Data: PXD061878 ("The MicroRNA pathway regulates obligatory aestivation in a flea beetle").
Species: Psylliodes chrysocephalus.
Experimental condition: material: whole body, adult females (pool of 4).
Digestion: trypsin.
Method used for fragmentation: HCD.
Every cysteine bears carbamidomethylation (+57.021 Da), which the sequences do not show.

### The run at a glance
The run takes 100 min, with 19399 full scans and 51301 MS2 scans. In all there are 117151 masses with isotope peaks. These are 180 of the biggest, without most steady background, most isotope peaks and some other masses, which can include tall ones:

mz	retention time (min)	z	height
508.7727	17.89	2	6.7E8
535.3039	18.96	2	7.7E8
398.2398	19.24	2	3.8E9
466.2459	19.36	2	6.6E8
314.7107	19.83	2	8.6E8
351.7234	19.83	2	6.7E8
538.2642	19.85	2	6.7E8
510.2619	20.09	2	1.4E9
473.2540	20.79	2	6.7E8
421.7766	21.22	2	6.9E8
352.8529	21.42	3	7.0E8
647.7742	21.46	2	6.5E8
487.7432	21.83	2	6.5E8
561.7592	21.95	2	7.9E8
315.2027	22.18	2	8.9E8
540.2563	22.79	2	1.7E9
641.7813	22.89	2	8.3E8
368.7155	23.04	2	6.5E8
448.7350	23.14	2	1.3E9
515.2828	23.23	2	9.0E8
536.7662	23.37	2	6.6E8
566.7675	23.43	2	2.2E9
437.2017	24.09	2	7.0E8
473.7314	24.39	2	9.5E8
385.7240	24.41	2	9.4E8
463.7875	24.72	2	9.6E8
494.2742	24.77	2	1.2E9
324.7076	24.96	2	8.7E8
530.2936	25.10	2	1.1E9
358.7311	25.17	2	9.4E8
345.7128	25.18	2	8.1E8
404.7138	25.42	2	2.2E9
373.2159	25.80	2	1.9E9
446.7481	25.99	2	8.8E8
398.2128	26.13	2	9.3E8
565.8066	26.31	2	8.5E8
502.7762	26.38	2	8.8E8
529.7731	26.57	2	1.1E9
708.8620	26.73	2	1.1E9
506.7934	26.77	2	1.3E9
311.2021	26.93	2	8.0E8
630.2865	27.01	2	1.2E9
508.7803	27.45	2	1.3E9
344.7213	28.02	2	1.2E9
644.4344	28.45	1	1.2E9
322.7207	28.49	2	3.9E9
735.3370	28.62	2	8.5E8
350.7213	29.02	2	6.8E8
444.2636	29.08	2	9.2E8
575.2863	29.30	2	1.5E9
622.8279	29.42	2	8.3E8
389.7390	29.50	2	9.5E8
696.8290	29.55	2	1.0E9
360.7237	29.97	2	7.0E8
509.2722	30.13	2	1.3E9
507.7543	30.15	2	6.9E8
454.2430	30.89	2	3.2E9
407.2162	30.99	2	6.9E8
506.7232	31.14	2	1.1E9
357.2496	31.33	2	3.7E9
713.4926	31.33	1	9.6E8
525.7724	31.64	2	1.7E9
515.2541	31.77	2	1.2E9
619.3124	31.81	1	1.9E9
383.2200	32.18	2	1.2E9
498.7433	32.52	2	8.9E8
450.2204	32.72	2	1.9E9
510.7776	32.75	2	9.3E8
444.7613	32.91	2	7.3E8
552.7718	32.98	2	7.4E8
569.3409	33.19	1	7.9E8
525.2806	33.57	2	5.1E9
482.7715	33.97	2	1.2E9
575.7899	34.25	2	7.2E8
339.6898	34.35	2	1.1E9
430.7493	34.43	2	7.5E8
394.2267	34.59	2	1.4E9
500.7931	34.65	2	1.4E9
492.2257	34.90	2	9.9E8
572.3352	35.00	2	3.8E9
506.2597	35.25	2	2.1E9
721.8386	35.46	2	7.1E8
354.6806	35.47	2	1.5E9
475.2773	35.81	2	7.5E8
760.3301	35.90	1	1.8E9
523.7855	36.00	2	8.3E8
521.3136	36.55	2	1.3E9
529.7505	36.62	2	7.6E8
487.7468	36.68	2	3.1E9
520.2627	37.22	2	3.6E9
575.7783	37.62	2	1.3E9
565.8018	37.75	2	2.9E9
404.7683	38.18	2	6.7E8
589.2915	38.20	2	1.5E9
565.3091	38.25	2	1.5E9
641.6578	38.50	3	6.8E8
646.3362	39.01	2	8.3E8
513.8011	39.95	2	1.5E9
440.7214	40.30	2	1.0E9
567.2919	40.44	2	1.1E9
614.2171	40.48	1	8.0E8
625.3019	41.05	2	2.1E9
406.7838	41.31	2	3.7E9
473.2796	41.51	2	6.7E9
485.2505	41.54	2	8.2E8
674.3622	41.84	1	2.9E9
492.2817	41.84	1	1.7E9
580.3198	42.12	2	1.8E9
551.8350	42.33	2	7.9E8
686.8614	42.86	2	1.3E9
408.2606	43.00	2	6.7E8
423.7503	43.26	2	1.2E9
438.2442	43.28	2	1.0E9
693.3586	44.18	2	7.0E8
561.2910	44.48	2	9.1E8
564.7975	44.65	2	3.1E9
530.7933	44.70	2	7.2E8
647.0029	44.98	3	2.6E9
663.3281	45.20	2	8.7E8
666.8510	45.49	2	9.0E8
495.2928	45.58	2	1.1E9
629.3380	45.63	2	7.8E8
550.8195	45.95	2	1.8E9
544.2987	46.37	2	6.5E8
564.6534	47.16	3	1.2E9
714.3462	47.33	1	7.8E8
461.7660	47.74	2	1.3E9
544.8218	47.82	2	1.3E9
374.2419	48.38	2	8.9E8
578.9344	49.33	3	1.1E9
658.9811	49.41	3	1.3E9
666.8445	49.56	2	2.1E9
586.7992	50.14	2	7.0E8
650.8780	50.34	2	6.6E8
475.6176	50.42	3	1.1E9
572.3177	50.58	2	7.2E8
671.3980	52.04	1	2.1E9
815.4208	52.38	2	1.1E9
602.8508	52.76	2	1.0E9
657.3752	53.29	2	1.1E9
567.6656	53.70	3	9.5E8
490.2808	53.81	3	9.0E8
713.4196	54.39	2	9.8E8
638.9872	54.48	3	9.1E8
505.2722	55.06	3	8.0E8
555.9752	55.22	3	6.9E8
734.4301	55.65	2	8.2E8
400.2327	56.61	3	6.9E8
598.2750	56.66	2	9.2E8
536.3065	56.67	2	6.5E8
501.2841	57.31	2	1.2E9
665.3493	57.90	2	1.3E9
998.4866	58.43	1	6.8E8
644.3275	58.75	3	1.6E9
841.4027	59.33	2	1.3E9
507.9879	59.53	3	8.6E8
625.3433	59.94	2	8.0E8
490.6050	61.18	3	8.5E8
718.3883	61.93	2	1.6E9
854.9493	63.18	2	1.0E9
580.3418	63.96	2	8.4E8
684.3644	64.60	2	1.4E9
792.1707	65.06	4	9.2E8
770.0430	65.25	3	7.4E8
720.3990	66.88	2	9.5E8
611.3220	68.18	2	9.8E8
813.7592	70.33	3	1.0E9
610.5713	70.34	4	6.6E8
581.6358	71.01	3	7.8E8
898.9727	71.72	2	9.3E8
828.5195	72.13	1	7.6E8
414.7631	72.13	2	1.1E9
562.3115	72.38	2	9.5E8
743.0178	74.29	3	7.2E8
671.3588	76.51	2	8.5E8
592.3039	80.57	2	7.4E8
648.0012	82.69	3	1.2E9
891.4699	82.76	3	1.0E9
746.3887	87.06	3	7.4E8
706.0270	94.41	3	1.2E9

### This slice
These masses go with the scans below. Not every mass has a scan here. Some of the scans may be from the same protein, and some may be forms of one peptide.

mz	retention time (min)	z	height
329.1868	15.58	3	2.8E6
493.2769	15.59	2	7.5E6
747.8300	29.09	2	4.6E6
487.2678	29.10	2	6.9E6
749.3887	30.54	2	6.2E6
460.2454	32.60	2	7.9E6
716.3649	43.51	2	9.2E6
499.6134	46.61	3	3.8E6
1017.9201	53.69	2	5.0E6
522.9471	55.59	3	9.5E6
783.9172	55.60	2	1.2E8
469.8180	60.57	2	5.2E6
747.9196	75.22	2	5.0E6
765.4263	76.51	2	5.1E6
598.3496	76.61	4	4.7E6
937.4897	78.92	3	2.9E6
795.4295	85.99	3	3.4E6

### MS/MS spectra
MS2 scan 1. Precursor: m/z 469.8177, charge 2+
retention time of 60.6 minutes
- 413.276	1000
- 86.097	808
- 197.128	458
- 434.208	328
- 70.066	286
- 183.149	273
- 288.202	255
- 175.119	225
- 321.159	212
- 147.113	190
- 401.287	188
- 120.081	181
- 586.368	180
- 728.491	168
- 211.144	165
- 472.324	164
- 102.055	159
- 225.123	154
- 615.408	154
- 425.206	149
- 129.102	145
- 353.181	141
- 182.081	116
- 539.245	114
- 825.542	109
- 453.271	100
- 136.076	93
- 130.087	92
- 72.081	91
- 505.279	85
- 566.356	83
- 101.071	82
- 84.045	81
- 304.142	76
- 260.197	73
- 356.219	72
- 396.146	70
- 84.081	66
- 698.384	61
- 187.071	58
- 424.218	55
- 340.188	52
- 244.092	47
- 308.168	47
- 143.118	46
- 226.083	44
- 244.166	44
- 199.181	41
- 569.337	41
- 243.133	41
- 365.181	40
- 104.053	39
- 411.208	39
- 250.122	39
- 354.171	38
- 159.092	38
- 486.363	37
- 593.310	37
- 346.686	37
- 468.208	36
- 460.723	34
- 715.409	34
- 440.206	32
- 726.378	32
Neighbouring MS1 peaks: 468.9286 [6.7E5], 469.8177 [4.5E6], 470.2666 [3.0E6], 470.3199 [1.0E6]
Assignment: LPIELILK
P(correct): 0.99
Competing matches: none in contention
Protein: Inositol 1,4,5-trisphosphate receptor (PSYICH_LOCUS4456, A0A9P0CRU2)
Peak identities: 70.066 imm P, 84.045 imm E-H2O, 84.081 imm K-NH3, 86.097 imm L/I, 102.055 imm E, 129.102 y1-H2O, 130.087 y1-NH3, 147.113 y1, 183.149 a2, 211.144 b2, 225.123 internal-IE-H2O, 243.133 internal-IE, 260.197 y2, 340.188 internal-PIE, 356.219 internal-IEL, 413.276 y7++, 453.271 b4, 486.363 y4, 566.356 b5, 615.408 y5, 728.491 y6, 825.542 y7

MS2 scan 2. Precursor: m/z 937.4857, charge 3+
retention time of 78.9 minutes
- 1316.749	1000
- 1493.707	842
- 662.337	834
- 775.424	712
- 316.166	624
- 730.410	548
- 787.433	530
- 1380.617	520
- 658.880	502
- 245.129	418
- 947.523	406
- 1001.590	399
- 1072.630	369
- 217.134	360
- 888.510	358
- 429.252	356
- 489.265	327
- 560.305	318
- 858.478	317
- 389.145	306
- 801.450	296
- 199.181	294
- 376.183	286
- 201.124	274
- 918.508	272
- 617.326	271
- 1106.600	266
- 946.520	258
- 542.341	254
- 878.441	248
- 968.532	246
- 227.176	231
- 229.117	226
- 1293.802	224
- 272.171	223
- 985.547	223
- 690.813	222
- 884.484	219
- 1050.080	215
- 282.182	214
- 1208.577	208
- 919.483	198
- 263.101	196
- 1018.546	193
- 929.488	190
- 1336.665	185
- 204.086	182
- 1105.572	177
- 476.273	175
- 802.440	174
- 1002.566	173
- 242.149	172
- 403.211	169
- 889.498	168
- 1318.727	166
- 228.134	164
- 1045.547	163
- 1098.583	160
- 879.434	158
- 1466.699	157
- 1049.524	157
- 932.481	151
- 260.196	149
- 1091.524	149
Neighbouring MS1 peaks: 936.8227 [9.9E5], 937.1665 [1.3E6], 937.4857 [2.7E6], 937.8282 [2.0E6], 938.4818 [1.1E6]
Assignment: LLAQLQHCEDN(+0.98)GIPFALILGESEIK as its M+1 isotope
P(correct): 0.90
Competing matches: none in contention
Protein: histidine--tRNA ligase (PSYICH_LOCUS8868, A0A9P0CZA0)
Peak identities: 199.181 a2, 227.176 b2, 260.196 y2, 316.166 internal-PFA, 429.252 internal-IPFA, 476.273 y4, 658.880 y12++, 662.337 y6, 690.813 b12++, 775.424 y7, 801.450 y15++, 888.510 y8, 1001.590 y9, 1072.630 y10, 1208.577 b10, 1316.749 y12, 1380.617 b12, 1493.707 b13

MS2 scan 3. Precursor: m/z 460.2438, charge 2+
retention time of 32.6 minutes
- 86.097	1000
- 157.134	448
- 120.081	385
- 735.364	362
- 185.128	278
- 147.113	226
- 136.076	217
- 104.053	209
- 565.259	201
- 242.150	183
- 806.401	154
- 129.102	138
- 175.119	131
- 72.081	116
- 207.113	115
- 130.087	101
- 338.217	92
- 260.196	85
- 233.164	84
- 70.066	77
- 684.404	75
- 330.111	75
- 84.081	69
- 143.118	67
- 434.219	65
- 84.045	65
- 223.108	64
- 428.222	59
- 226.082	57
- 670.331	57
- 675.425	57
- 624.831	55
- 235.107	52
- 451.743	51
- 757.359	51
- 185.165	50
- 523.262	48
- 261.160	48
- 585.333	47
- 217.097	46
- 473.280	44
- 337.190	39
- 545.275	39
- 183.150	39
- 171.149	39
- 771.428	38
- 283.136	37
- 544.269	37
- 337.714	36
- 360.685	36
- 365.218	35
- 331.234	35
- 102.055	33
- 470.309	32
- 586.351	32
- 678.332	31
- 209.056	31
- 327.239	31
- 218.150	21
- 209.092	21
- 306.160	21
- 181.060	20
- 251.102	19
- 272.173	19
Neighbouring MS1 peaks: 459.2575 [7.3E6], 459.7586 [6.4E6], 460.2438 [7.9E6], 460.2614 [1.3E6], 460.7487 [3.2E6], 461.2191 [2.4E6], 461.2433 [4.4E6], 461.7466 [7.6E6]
Assignment: LAGLMQMR
P(correct): 0.90
Competing matches: none in contention
Protein: Signal transducer and activator of transcription (PSYICH_LOCUS9537, A0A9P0CTA4)
Peak identities: 84.045 imm Q-NH3, 86.097 imm L/I, 104.053 imm M, 157.134 a2, 175.119 y1, 185.128 b2, 242.150 b3, 283.136 y4++, 306.160 y2, 434.219 y3, 565.259 y4, 735.364 y6, 806.401 y7

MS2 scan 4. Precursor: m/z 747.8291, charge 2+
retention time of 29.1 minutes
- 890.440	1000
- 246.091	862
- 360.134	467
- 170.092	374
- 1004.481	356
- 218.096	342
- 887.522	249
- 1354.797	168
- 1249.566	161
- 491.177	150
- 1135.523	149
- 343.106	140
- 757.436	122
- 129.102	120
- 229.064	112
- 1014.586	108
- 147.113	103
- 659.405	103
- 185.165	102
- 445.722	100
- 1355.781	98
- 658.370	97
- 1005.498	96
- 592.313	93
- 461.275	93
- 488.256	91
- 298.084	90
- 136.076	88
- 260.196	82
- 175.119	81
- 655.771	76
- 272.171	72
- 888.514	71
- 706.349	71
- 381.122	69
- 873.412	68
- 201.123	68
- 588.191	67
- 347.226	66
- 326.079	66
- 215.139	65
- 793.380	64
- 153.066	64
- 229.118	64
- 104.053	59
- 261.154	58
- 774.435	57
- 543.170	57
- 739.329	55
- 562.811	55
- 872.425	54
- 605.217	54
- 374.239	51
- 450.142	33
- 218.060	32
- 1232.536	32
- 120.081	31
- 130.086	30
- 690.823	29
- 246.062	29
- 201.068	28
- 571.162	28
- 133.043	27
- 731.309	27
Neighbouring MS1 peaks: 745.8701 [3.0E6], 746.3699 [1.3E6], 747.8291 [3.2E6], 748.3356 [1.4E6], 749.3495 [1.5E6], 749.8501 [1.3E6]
Assignment: NMNMNPSNMNSLK
P(correct): 0.99
Competing matches: none in contention
Protein: NADH-ubiquinone oxidoreductase chain 6 (nad6, A0A3G1GS54)
Peak identities: 104.053 imm M, 129.102 y1-H2O, 130.086 y1-NH3, 147.113 y1, 201.123 internal-SL, 218.096 a2, 229.064 b2-NH3, 246.091 b2, 260.196 y2, 343.106 b3-NH3, 347.226 y3, 360.134 b3, 445.722 y8++, 461.275 y4, 491.177 b4, 588.191 b5-NH3, 592.313 y5, 605.217 b5, 706.349 y6, 793.380 y7, 872.425 y8-H2O, 873.412 y8-NH3, 890.440 y8, 1004.481 y9, 1135.523 y10, 1232.536 y11-NH3, 1249.566 y11

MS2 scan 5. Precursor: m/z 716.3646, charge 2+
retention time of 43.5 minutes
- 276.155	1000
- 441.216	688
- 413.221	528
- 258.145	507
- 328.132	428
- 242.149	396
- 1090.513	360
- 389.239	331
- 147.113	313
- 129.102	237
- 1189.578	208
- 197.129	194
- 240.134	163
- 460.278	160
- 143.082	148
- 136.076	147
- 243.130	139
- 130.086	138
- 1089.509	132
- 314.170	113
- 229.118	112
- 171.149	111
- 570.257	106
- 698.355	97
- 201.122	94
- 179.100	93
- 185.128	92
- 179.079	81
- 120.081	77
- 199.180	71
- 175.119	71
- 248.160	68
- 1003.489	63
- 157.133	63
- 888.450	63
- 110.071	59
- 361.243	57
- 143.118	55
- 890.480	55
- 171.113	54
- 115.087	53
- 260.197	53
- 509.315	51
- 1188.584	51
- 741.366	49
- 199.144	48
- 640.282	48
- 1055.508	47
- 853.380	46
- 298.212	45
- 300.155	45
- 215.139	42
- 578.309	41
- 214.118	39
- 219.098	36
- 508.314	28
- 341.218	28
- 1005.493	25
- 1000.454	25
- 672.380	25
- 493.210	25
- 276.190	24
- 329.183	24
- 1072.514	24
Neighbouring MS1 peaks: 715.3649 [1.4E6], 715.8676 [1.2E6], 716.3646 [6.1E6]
Assignment: AAVVSDSEYFLTK as its M+2 isotope
P(correct): 0.99
Competing matches: none in contention
Protein: Signal transducer and activator of transcription (PSYICH_LOCUS9537, A0A9P0CTA4)
Peak identities: 115.087 a2, 120.081 imm F, 129.102 y1-H2O, 130.086 y1-NH3, 136.076 imm Y, 143.082 b2, 147.113 y1, 242.149 b3, 248.160 y2, 341.218 b4, 361.243 y3, 508.314 y4, 509.315 y4 isotope, 1089.509 y9, 1090.513 y9 isotope, 1188.584 y10, 1189.578 y10 isotope

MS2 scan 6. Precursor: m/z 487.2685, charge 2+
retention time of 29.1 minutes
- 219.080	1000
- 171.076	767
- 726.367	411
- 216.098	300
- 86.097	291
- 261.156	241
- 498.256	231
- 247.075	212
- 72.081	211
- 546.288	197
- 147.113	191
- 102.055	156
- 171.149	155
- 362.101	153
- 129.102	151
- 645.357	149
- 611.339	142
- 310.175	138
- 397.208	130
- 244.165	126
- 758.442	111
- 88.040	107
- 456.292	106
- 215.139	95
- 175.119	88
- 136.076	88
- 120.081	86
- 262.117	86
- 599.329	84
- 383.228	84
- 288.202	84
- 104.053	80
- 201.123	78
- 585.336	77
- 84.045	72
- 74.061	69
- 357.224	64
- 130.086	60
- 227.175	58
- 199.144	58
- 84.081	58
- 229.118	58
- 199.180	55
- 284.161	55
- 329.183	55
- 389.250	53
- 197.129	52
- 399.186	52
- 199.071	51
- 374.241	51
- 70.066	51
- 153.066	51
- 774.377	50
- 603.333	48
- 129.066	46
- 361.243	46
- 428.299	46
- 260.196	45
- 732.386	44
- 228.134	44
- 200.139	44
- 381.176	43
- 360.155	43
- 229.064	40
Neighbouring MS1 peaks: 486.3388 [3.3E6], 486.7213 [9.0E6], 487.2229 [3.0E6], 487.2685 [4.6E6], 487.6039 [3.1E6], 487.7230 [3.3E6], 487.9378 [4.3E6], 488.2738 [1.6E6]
Assignment: TNLVEEIR
P(correct): 0.99
Competing matches: none in contention
Protein: histidine--tRNA ligase (PSYICH_LOCUS8868, A0A9P0CZA0)
Peak identities: 72.081 imm V, 74.061 a1, 84.045 imm E-H2O, 86.097 imm L/I, 102.055 imm E, 175.119 y1, 199.071 b2-NH3, 216.098 b2, 288.202 y2, 329.183 b3, 546.288 y4, 645.357 y5, 758.442 y6

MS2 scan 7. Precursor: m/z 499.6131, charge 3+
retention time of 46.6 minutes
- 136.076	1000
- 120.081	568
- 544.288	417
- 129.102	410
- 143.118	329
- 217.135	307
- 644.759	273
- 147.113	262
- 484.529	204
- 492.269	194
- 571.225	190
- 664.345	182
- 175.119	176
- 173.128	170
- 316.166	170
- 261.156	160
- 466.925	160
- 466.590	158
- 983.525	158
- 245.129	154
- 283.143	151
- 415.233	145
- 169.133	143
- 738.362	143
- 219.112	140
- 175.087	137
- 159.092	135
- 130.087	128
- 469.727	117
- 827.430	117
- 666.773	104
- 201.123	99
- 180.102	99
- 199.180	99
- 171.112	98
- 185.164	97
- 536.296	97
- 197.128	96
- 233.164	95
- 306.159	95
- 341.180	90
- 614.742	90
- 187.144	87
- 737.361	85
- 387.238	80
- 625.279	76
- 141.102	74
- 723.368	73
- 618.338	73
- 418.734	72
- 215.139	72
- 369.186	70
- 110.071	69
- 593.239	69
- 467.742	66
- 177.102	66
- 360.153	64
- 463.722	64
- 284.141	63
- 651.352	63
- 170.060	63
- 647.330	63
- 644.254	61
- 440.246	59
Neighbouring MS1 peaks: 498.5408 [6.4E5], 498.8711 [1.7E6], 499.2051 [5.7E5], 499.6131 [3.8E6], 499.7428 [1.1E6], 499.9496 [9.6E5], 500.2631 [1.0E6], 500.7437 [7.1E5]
Assignment: VPFAVPDKVPWNK
P(correct): 0.99
Competing matches: none in contention
Protein: Signal transducer and activator of transcription (PSYICH_LOCUS9537, A0A9P0CTA4)
Peak identities: 120.081 imm F, 129.102 y1-H2O, 130.087 y1-NH3, 147.113 y1, 159.092 imm W, 169.133 a2, 197.128 b2, 261.156 y2, 316.166 internal-PFA, 341.180 internal-PDK, 387.238 a4, 415.233 b4, 418.734 b8-H2O++, 466.590 y12+++, 466.925 y12+++ isotope, 492.269 y8++, 544.288 y4, 983.525 y8

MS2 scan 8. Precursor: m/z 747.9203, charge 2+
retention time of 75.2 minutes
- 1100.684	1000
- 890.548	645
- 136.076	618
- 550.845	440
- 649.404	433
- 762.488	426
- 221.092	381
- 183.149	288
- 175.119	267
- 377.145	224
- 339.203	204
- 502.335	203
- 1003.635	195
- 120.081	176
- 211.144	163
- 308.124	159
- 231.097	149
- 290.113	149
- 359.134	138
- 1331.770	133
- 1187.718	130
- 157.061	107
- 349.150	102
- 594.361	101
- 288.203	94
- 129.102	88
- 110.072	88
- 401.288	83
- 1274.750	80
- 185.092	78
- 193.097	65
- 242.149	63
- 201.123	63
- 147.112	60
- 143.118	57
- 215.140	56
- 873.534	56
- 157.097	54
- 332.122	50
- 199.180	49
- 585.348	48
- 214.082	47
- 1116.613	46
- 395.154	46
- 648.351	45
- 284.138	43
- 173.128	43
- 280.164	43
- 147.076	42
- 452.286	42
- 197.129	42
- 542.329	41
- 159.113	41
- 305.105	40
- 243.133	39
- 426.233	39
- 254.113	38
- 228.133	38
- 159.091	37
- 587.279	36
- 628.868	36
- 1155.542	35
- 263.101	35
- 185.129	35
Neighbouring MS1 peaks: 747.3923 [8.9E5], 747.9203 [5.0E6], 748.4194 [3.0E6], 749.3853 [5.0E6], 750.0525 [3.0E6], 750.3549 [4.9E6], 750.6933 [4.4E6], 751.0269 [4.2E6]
Assignment: YGSSPIQLFTLIR
P(correct): 0.99
Competing matches: none in contention
Protein: Signal transducer and activator of transcription (PSYICH_LOCUS9537, A0A9P0CTA4)
Peak identities: 120.081 imm F, 136.076 imm Y, 157.097 internal-SP-CO, 175.119 y1, 183.149 internal-PI-CO, 185.092 internal-SP, 193.097 a2, 197.129 internal-TL-H2O, 211.144 internal-PI, 215.140 internal-TL, 221.092 b2, 242.149 internal-IQ, 288.203 y2, 290.113 b3-H2O, 308.124 b3, 339.203 internal-PIQ, 377.145 b4-H2O, 395.154 b4, 401.288 y3, 426.233 internal-SPIQ, 452.286 internal-PIQL, 502.335 y4, 542.329 y9-NH3++, 550.845 y9++, 587.279 b6-H2O, 594.361 y10++, 628.868 y11-H2O++, 649.404 y5, 762.488 y6, 890.548 y7, 1003.635 y8, 1100.684 y9, 1187.718 y10, 1274.750 y11, 1331.770 y12

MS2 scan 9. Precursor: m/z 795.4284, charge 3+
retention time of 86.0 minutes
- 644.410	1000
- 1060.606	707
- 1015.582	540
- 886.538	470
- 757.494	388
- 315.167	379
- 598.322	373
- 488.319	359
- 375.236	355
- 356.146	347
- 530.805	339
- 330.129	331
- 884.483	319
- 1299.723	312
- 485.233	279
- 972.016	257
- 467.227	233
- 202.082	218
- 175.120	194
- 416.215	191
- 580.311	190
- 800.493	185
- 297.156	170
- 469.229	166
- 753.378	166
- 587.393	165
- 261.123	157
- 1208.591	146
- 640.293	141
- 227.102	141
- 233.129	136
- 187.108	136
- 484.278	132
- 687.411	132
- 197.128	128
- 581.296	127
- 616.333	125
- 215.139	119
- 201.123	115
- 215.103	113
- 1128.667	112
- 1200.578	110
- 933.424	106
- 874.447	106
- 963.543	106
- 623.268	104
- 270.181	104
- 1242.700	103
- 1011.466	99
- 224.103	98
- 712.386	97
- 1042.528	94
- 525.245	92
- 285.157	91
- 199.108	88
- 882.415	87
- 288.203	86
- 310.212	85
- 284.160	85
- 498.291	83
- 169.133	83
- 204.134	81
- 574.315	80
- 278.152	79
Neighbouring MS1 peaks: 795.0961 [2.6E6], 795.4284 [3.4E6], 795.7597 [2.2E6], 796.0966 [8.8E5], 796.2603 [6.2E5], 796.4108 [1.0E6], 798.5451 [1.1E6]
Assignment: NSLTSIPEEIGNLEELGVLSLR as its M+1 isotope
P(correct): 0.90
Competing matches: none in contention
Peak identities: 175.120 y1, 197.128 internal-LT-H2O, 199.108 internal-PE-CO, 201.123 internal-SL, 202.082 b2, 215.139 internal-LT, 227.102 internal-PE, 270.181 internal-LGV, 285.157 internal-IGN, 288.203 y2, 297.156 b3-H2O, 315.167 b3, 356.146 internal-PEE, 375.236 y3, 416.215 b4, 469.229 internal-IPEE, 485.233 b5-H2O, 488.319 y4, 587.393 y5, 598.322 b6-H2O, 616.333 b6, 640.293 internal-PEEIGN, 644.410 y6, 757.494 y7, 884.483 y16++, 886.538 y8, 1015.582 y9, 1128.667 y10, 1242.700 y11, 1299.723 y12

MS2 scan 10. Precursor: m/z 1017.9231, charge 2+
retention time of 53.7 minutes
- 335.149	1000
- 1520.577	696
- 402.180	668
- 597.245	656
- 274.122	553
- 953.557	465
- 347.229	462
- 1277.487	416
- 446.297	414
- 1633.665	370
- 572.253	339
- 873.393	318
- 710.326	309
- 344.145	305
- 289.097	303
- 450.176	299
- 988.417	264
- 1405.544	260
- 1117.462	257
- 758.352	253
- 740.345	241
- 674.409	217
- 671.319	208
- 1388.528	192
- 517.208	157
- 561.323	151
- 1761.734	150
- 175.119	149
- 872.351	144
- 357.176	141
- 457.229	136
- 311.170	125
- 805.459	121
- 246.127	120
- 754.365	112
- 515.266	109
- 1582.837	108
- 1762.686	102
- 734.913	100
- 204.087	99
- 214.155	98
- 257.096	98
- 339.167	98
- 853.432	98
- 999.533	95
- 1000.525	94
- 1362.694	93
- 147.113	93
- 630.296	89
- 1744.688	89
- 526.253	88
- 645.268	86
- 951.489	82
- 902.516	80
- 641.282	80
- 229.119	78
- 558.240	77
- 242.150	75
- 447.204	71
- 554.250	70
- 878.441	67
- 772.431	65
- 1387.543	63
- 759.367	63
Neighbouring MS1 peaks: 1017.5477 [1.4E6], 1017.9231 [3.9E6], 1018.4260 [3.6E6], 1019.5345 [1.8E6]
Assignment: ICQLDQCEDYIFDCR
P(correct): 0.99
Competing matches: none in contention
Protein: Uncharacterized protein (PSYICH_LOCUS7345, A0A9P0CR80)
Peak identities: 175.119 y1, 214.155 internal-QL-CO, 229.119 internal-LD, 242.150 internal-QL, 246.127 a2, 274.122 b2, 289.097 internal-CQ, 335.149 y2, 357.176 internal-QLD, 402.180 b3, 450.176 y3, 515.266 b4, 517.208 internal-CQLD, 597.245 y4, 630.296 b5, 710.326 y5, 740.345 b6-H2O, 758.352 b6, 872.351 y13-H2O++, 873.393 y6, 988.417 y7, 1117.462 y8, 1277.487 y9, 1387.543 y10-H2O, 1388.528 y10-NH3, 1405.544 y10, 1520.577 y11, 1633.665 y12, 1744.688 y13-NH3, 1761.734 y13

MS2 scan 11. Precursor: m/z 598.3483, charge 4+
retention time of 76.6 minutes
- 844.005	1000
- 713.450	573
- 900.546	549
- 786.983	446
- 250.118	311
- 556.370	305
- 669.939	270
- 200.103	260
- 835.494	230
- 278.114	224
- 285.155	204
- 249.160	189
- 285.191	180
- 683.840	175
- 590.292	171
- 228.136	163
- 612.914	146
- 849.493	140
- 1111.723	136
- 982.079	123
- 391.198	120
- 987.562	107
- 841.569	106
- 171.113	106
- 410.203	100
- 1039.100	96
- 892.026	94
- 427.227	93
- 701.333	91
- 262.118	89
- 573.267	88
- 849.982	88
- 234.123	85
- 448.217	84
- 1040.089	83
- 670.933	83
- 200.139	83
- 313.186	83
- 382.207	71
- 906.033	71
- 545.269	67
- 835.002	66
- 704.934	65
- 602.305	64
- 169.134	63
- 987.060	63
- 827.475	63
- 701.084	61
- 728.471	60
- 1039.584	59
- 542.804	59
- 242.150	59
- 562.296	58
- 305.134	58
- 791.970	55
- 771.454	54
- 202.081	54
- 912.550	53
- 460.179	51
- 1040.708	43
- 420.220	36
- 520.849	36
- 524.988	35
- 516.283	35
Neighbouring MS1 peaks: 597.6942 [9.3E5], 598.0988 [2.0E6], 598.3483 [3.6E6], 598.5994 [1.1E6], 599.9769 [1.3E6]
Assignment: AAGLNYINFSNIAAKLLRQALK as its M+1 isotope
P(correct): 0.99
Competing matches: none in contention
Protein: Protein stunted-like (PSYICH_LOCUS6275, A0A9P0CRP8)
Peak identities: 171.113 internal-GL, 200.103 b3, 200.139 internal-AK, 202.081 internal-SN, 228.136 internal-LN, 234.123 internal-NF-CO, 242.150 internal-AGL, 250.118 internal-NY-CO, 262.118 internal-NF, 278.114 internal-NY, 285.155 internal-GLN, 285.191 a4, 313.186 b4, 391.198 internal-LNY, 410.203 b5-NH3, 427.227 b5, 448.217 internal-GLNY, 520.849 y9++, 524.988 y14+++, 556.370 y10++, 562.296 a6, 573.267 b6-NH3, 590.292 b6, 612.914 y11++, 669.939 y12++, 704.934 y13-NH3++, 713.450 y13++, 728.471 y6, 786.983 y14++, 835.002 y15-H2O++, 835.494 y15-NH3++, 841.569 y7, 844.005 y15++, 892.026 y16-NH3++, 900.546 y16++, 982.079 y17++, 1039.100 y18++, 1040.708 y9, 1111.723 y10

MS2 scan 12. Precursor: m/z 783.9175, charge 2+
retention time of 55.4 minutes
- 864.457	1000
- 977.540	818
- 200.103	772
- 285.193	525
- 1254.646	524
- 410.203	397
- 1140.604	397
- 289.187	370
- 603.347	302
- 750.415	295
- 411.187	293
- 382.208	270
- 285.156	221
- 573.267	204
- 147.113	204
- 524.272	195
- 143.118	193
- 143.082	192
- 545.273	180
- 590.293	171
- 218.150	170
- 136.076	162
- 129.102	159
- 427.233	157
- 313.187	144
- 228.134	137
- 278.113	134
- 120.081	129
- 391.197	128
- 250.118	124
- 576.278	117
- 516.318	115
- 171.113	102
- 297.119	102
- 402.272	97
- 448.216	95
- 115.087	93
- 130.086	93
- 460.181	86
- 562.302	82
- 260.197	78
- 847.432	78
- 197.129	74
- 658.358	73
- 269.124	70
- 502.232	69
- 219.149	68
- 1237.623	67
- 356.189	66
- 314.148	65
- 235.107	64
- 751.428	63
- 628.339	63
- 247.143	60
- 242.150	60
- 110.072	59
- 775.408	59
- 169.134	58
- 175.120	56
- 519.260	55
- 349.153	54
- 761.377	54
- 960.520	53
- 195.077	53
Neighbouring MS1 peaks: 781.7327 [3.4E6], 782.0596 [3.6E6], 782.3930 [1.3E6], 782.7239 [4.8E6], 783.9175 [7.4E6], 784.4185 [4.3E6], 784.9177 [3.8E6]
Assignment: AAGLNYINFSNIAAK
P(correct): 0.99
Competing matches: none in contention
Protein: Protein stunted-like (PSYICH_LOCUS6275, A0A9P0CRP8)
Peak identities: 115.087 a2, 120.081 imm F, 129.102 y1-H2O, 130.086 y1-NH3, 136.076 imm Y, 143.082 b2, 143.118 internal-GL-CO, 147.113 y1, 171.113 internal-GL, 200.103 b3, 218.150 y2, 228.134 internal-LN, 235.107 internal-FS, 242.150 internal-AGL, 250.118 internal-NY-CO, 278.113 internal-NY, 285.156 internal-GLN, 285.193 a4, 289.187 y3, 313.187 b4, 349.153 internal-NFS, 391.197 internal-LNY, 402.272 y4, 410.203 b5-NH3, 427.233 b5, 448.216 internal-GLNY, 516.318 y5, 562.302 a6, 573.267 b6-NH3, 590.293 b6, 603.347 y6, 750.415 y7, 775.408 p-NH3++, 847.432 y8-NH3, 864.457 y8, 960.520 y9-NH3, 977.540 y9, 1140.604 y10, 1237.623 y11-NH3, 1254.646 y11

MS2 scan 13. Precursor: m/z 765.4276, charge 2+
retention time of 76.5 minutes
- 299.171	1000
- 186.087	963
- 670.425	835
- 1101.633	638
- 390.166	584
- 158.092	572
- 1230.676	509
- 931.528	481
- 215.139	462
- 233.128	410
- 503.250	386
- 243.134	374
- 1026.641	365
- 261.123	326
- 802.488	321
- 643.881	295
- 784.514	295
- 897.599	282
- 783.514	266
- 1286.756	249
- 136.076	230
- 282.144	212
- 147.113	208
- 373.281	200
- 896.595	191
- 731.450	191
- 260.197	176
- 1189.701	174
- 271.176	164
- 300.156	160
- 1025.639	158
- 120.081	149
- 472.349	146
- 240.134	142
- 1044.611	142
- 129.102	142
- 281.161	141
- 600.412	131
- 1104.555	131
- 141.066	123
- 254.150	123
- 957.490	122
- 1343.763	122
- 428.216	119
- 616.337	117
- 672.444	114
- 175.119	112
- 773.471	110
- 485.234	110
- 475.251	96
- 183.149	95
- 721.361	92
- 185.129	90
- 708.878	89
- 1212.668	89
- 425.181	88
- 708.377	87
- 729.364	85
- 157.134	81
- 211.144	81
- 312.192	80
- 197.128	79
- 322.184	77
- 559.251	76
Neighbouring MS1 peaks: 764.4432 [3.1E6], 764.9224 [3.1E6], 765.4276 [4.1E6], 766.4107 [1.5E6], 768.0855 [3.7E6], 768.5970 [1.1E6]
Assignment: NALEGLEAMQVLLK as its M+1 isotope
P(correct): 0.99
Competing matches: none in contention
Protein: histidine--tRNA ligase (PSYICH_LOCUS8868, A0A9P0CZA0)
Peak identities: 129.102 y1-H2O, 147.113 y1, 157.134 internal-AL-CO, 158.092 a2, 185.129 internal-AL, 186.087 b2, 215.139 internal-LE-CO, 243.134 internal-LE, 260.197 y2, 271.176 a3, 281.161 b3-H2O, 282.144 b3-NH3, 299.171 b3, 300.156 internal-LEG, 373.281 y3, 428.216 b4, 472.349 y4, 485.234 b5, 600.412 y5, 731.450 y6, 802.488 y7, 931.528 y8, 1044.611 y9, 1101.633 y10, 1212.668 y11-H2O, 1230.676 y11, 1343.763 y12

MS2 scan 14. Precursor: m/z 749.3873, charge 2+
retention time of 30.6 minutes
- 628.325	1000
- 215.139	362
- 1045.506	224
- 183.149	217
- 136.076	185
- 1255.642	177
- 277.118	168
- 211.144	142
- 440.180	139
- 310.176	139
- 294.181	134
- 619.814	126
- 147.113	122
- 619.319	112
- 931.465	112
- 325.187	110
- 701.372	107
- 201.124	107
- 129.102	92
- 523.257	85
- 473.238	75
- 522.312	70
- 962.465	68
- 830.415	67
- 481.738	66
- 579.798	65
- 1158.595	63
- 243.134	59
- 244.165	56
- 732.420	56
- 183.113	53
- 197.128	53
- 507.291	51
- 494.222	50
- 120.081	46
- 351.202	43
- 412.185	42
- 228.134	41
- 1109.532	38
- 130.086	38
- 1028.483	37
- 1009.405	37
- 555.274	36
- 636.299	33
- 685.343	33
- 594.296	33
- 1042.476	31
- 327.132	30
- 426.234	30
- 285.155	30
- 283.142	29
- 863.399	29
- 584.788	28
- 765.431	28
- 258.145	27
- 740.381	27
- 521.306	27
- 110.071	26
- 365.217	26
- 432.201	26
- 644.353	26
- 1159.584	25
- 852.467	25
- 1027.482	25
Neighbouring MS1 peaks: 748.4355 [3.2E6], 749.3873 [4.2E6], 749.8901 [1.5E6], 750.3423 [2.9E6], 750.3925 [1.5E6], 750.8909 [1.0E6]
Assignment: EIPLNTEGHNVFK
P(correct): 0.99
Competing matches: none in contention
Protein: Uncharacterized protein (PSYICH_LOCUS7345, A0A9P0CR80)
Peak identities: 110.071 imm H, 120.081 imm F, 129.102 y1-H2O, 130.086 y1-NH3, 147.113 y1, 183.149 internal-IP-CO, 211.144 internal-IP, 215.139 a2, 228.134 internal-LN, 243.134 b2, 294.181 y2, 325.187 internal-PLN, 426.234 internal-PLNT, 507.291 y4, 523.257 y9++, 555.274 internal-PLNTE, 579.798 y10++, 619.319 y11-H2O++, 619.814 y11-NH3++, 628.325 y11++, 644.353 y5, 701.372 y6, 740.381 p-H2O++, 830.415 y7, 931.465 y8, 1028.483 y9-NH3, 1045.506 y9, 1158.595 y10, 1255.642 y11

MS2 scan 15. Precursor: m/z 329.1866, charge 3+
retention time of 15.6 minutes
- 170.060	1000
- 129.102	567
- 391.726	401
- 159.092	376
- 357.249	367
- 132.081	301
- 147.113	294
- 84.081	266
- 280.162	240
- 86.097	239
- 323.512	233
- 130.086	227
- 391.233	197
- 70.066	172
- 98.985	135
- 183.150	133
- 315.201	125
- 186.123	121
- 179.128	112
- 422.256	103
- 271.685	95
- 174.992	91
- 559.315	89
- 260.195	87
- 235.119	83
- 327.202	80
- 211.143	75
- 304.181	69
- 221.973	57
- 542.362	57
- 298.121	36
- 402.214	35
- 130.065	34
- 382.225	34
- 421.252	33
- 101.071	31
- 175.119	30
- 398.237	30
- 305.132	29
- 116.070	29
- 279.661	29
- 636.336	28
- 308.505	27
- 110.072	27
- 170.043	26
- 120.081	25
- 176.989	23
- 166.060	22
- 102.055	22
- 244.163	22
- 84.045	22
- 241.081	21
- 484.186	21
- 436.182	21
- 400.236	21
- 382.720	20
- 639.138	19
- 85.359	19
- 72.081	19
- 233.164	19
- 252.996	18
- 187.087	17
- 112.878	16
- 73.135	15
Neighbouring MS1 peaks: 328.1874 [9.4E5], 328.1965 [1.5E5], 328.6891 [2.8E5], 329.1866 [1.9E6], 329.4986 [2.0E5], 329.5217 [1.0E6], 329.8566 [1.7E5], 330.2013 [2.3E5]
Assignment: WQEGKPIK
P(correct): 0.98
Competing matches: none in contention
Protein: Protein stunted-like (PSYICH_LOCUS6275, A0A9P0CRP8)
Peak identities: 70.066 imm P, 84.045 imm E-H2O, 84.081 imm K-NH3, 86.097 imm L/I, 101.071 imm Q, 102.055 imm E, 129.102 y1-H2O, 130.086 y1-NH3, 147.113 y1, 159.092 imm W, 179.128 y3++, 183.150 internal-PI-CO, 186.123 internal-GK, 211.143 internal-PI, 260.195 y2, 271.685 y5++, 298.121 b2-NH3, 323.512 p-NH3+++, 327.202 y6-H2O++, 357.249 y3, 391.233 y7-H2O++, 391.726 y7-NH3++, 400.236 y7++, 484.186 b4-NH3, 542.362 y5

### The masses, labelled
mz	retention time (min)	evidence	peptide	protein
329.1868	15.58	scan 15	WQEGKPIK	Protein stunted-like (A0A9P0CRP8)
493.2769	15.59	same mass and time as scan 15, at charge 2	WQEGKPIK	Protein stunted-like (A0A9P0CRP8)
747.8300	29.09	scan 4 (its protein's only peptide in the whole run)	NMNMNPSNMNSLK	nad6 (rests on one peptide)
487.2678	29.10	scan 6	TNLVEEIR	histidine--tRNA ligase (A0A9P0CZA0)
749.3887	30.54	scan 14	EIPLNTEGHNVFK	Uncharacterized protein (A0A9P0CR80)
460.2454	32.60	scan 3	LAGLMQMR	Signal transducer and activator of transcription (A0A9P0CTA4)
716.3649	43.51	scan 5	AAVVSDSEYFLTK as its M+2 isotope	Signal transducer and activator of transcription (A0A9P0CTA4)
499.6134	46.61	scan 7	VPFAVPDKVPWNK	Signal transducer and activator of transcription (A0A9P0CTA4)
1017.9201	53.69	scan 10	ICQLDQCEDYIFDCR	Uncharacterized protein (A0A9P0CR80)
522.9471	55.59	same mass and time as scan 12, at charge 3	AAGLNYINFSNIAAK	Protein stunted-like (A0A9P0CRP8)
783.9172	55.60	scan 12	AAGLNYINFSNIAAK	Protein stunted-like (A0A9P0CRP8)
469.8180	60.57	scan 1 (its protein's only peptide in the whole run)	LPIELILK	Inositol 1,4,5-trisphosphate receptor (A0A9P0CRU2) (rests on one peptide)
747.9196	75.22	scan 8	YGSSPIQLFTLIR	Signal transducer and activator of transcription (A0A9P0CTA4)
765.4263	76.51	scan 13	NALEGLEAMQVLLK as its M+1 isotope	histidine--tRNA ligase (A0A9P0CZA0)
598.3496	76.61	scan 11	AAGLNYINFSNIAAKLLRQALK as its M+1 isotope	Protein stunted-like (A0A9P0CRP8)
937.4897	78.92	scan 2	LLAQLQHCEDN(+0.98)GIPFALILGESEIK as its M+1 isotope	histidine--tRNA ligase (A0A9P0CZA0)
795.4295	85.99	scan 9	NSLTSIPEEIGNLEELGVLSLR as its M+1 isotope	-

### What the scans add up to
- Scans 2, 6 and 13: 3 peptides of histidine--tRNA ligase (PSYICH_LOCUS8868, A0A9P0CZA0). These scans cover residues 326-339, 478-502 and 522-529 of its 541 residues.
- Scans 3, 5, 7 and 8: 4 peptides of Signal transducer and activator of transcription (PSYICH_LOCUS9537, A0A9P0CTA4). These scans cover residues 73-85, 99-111, 219-226 and 498-510 of its 776 residues.
- Scans 10 and 14: 2 peptides of Uncharacterized protein (PSYICH_LOCUS7345, A0A9P0CR80). These scans cover residues 50-62 and 97-111 of its 135 residues.
- Scans 11, 12 and 15: 3 peptides of Protein stunted-like (PSYICH_LOCUS6275, A0A9P0CRP8). These scans cover residues 6-27 and 47-54 of its 58 residues.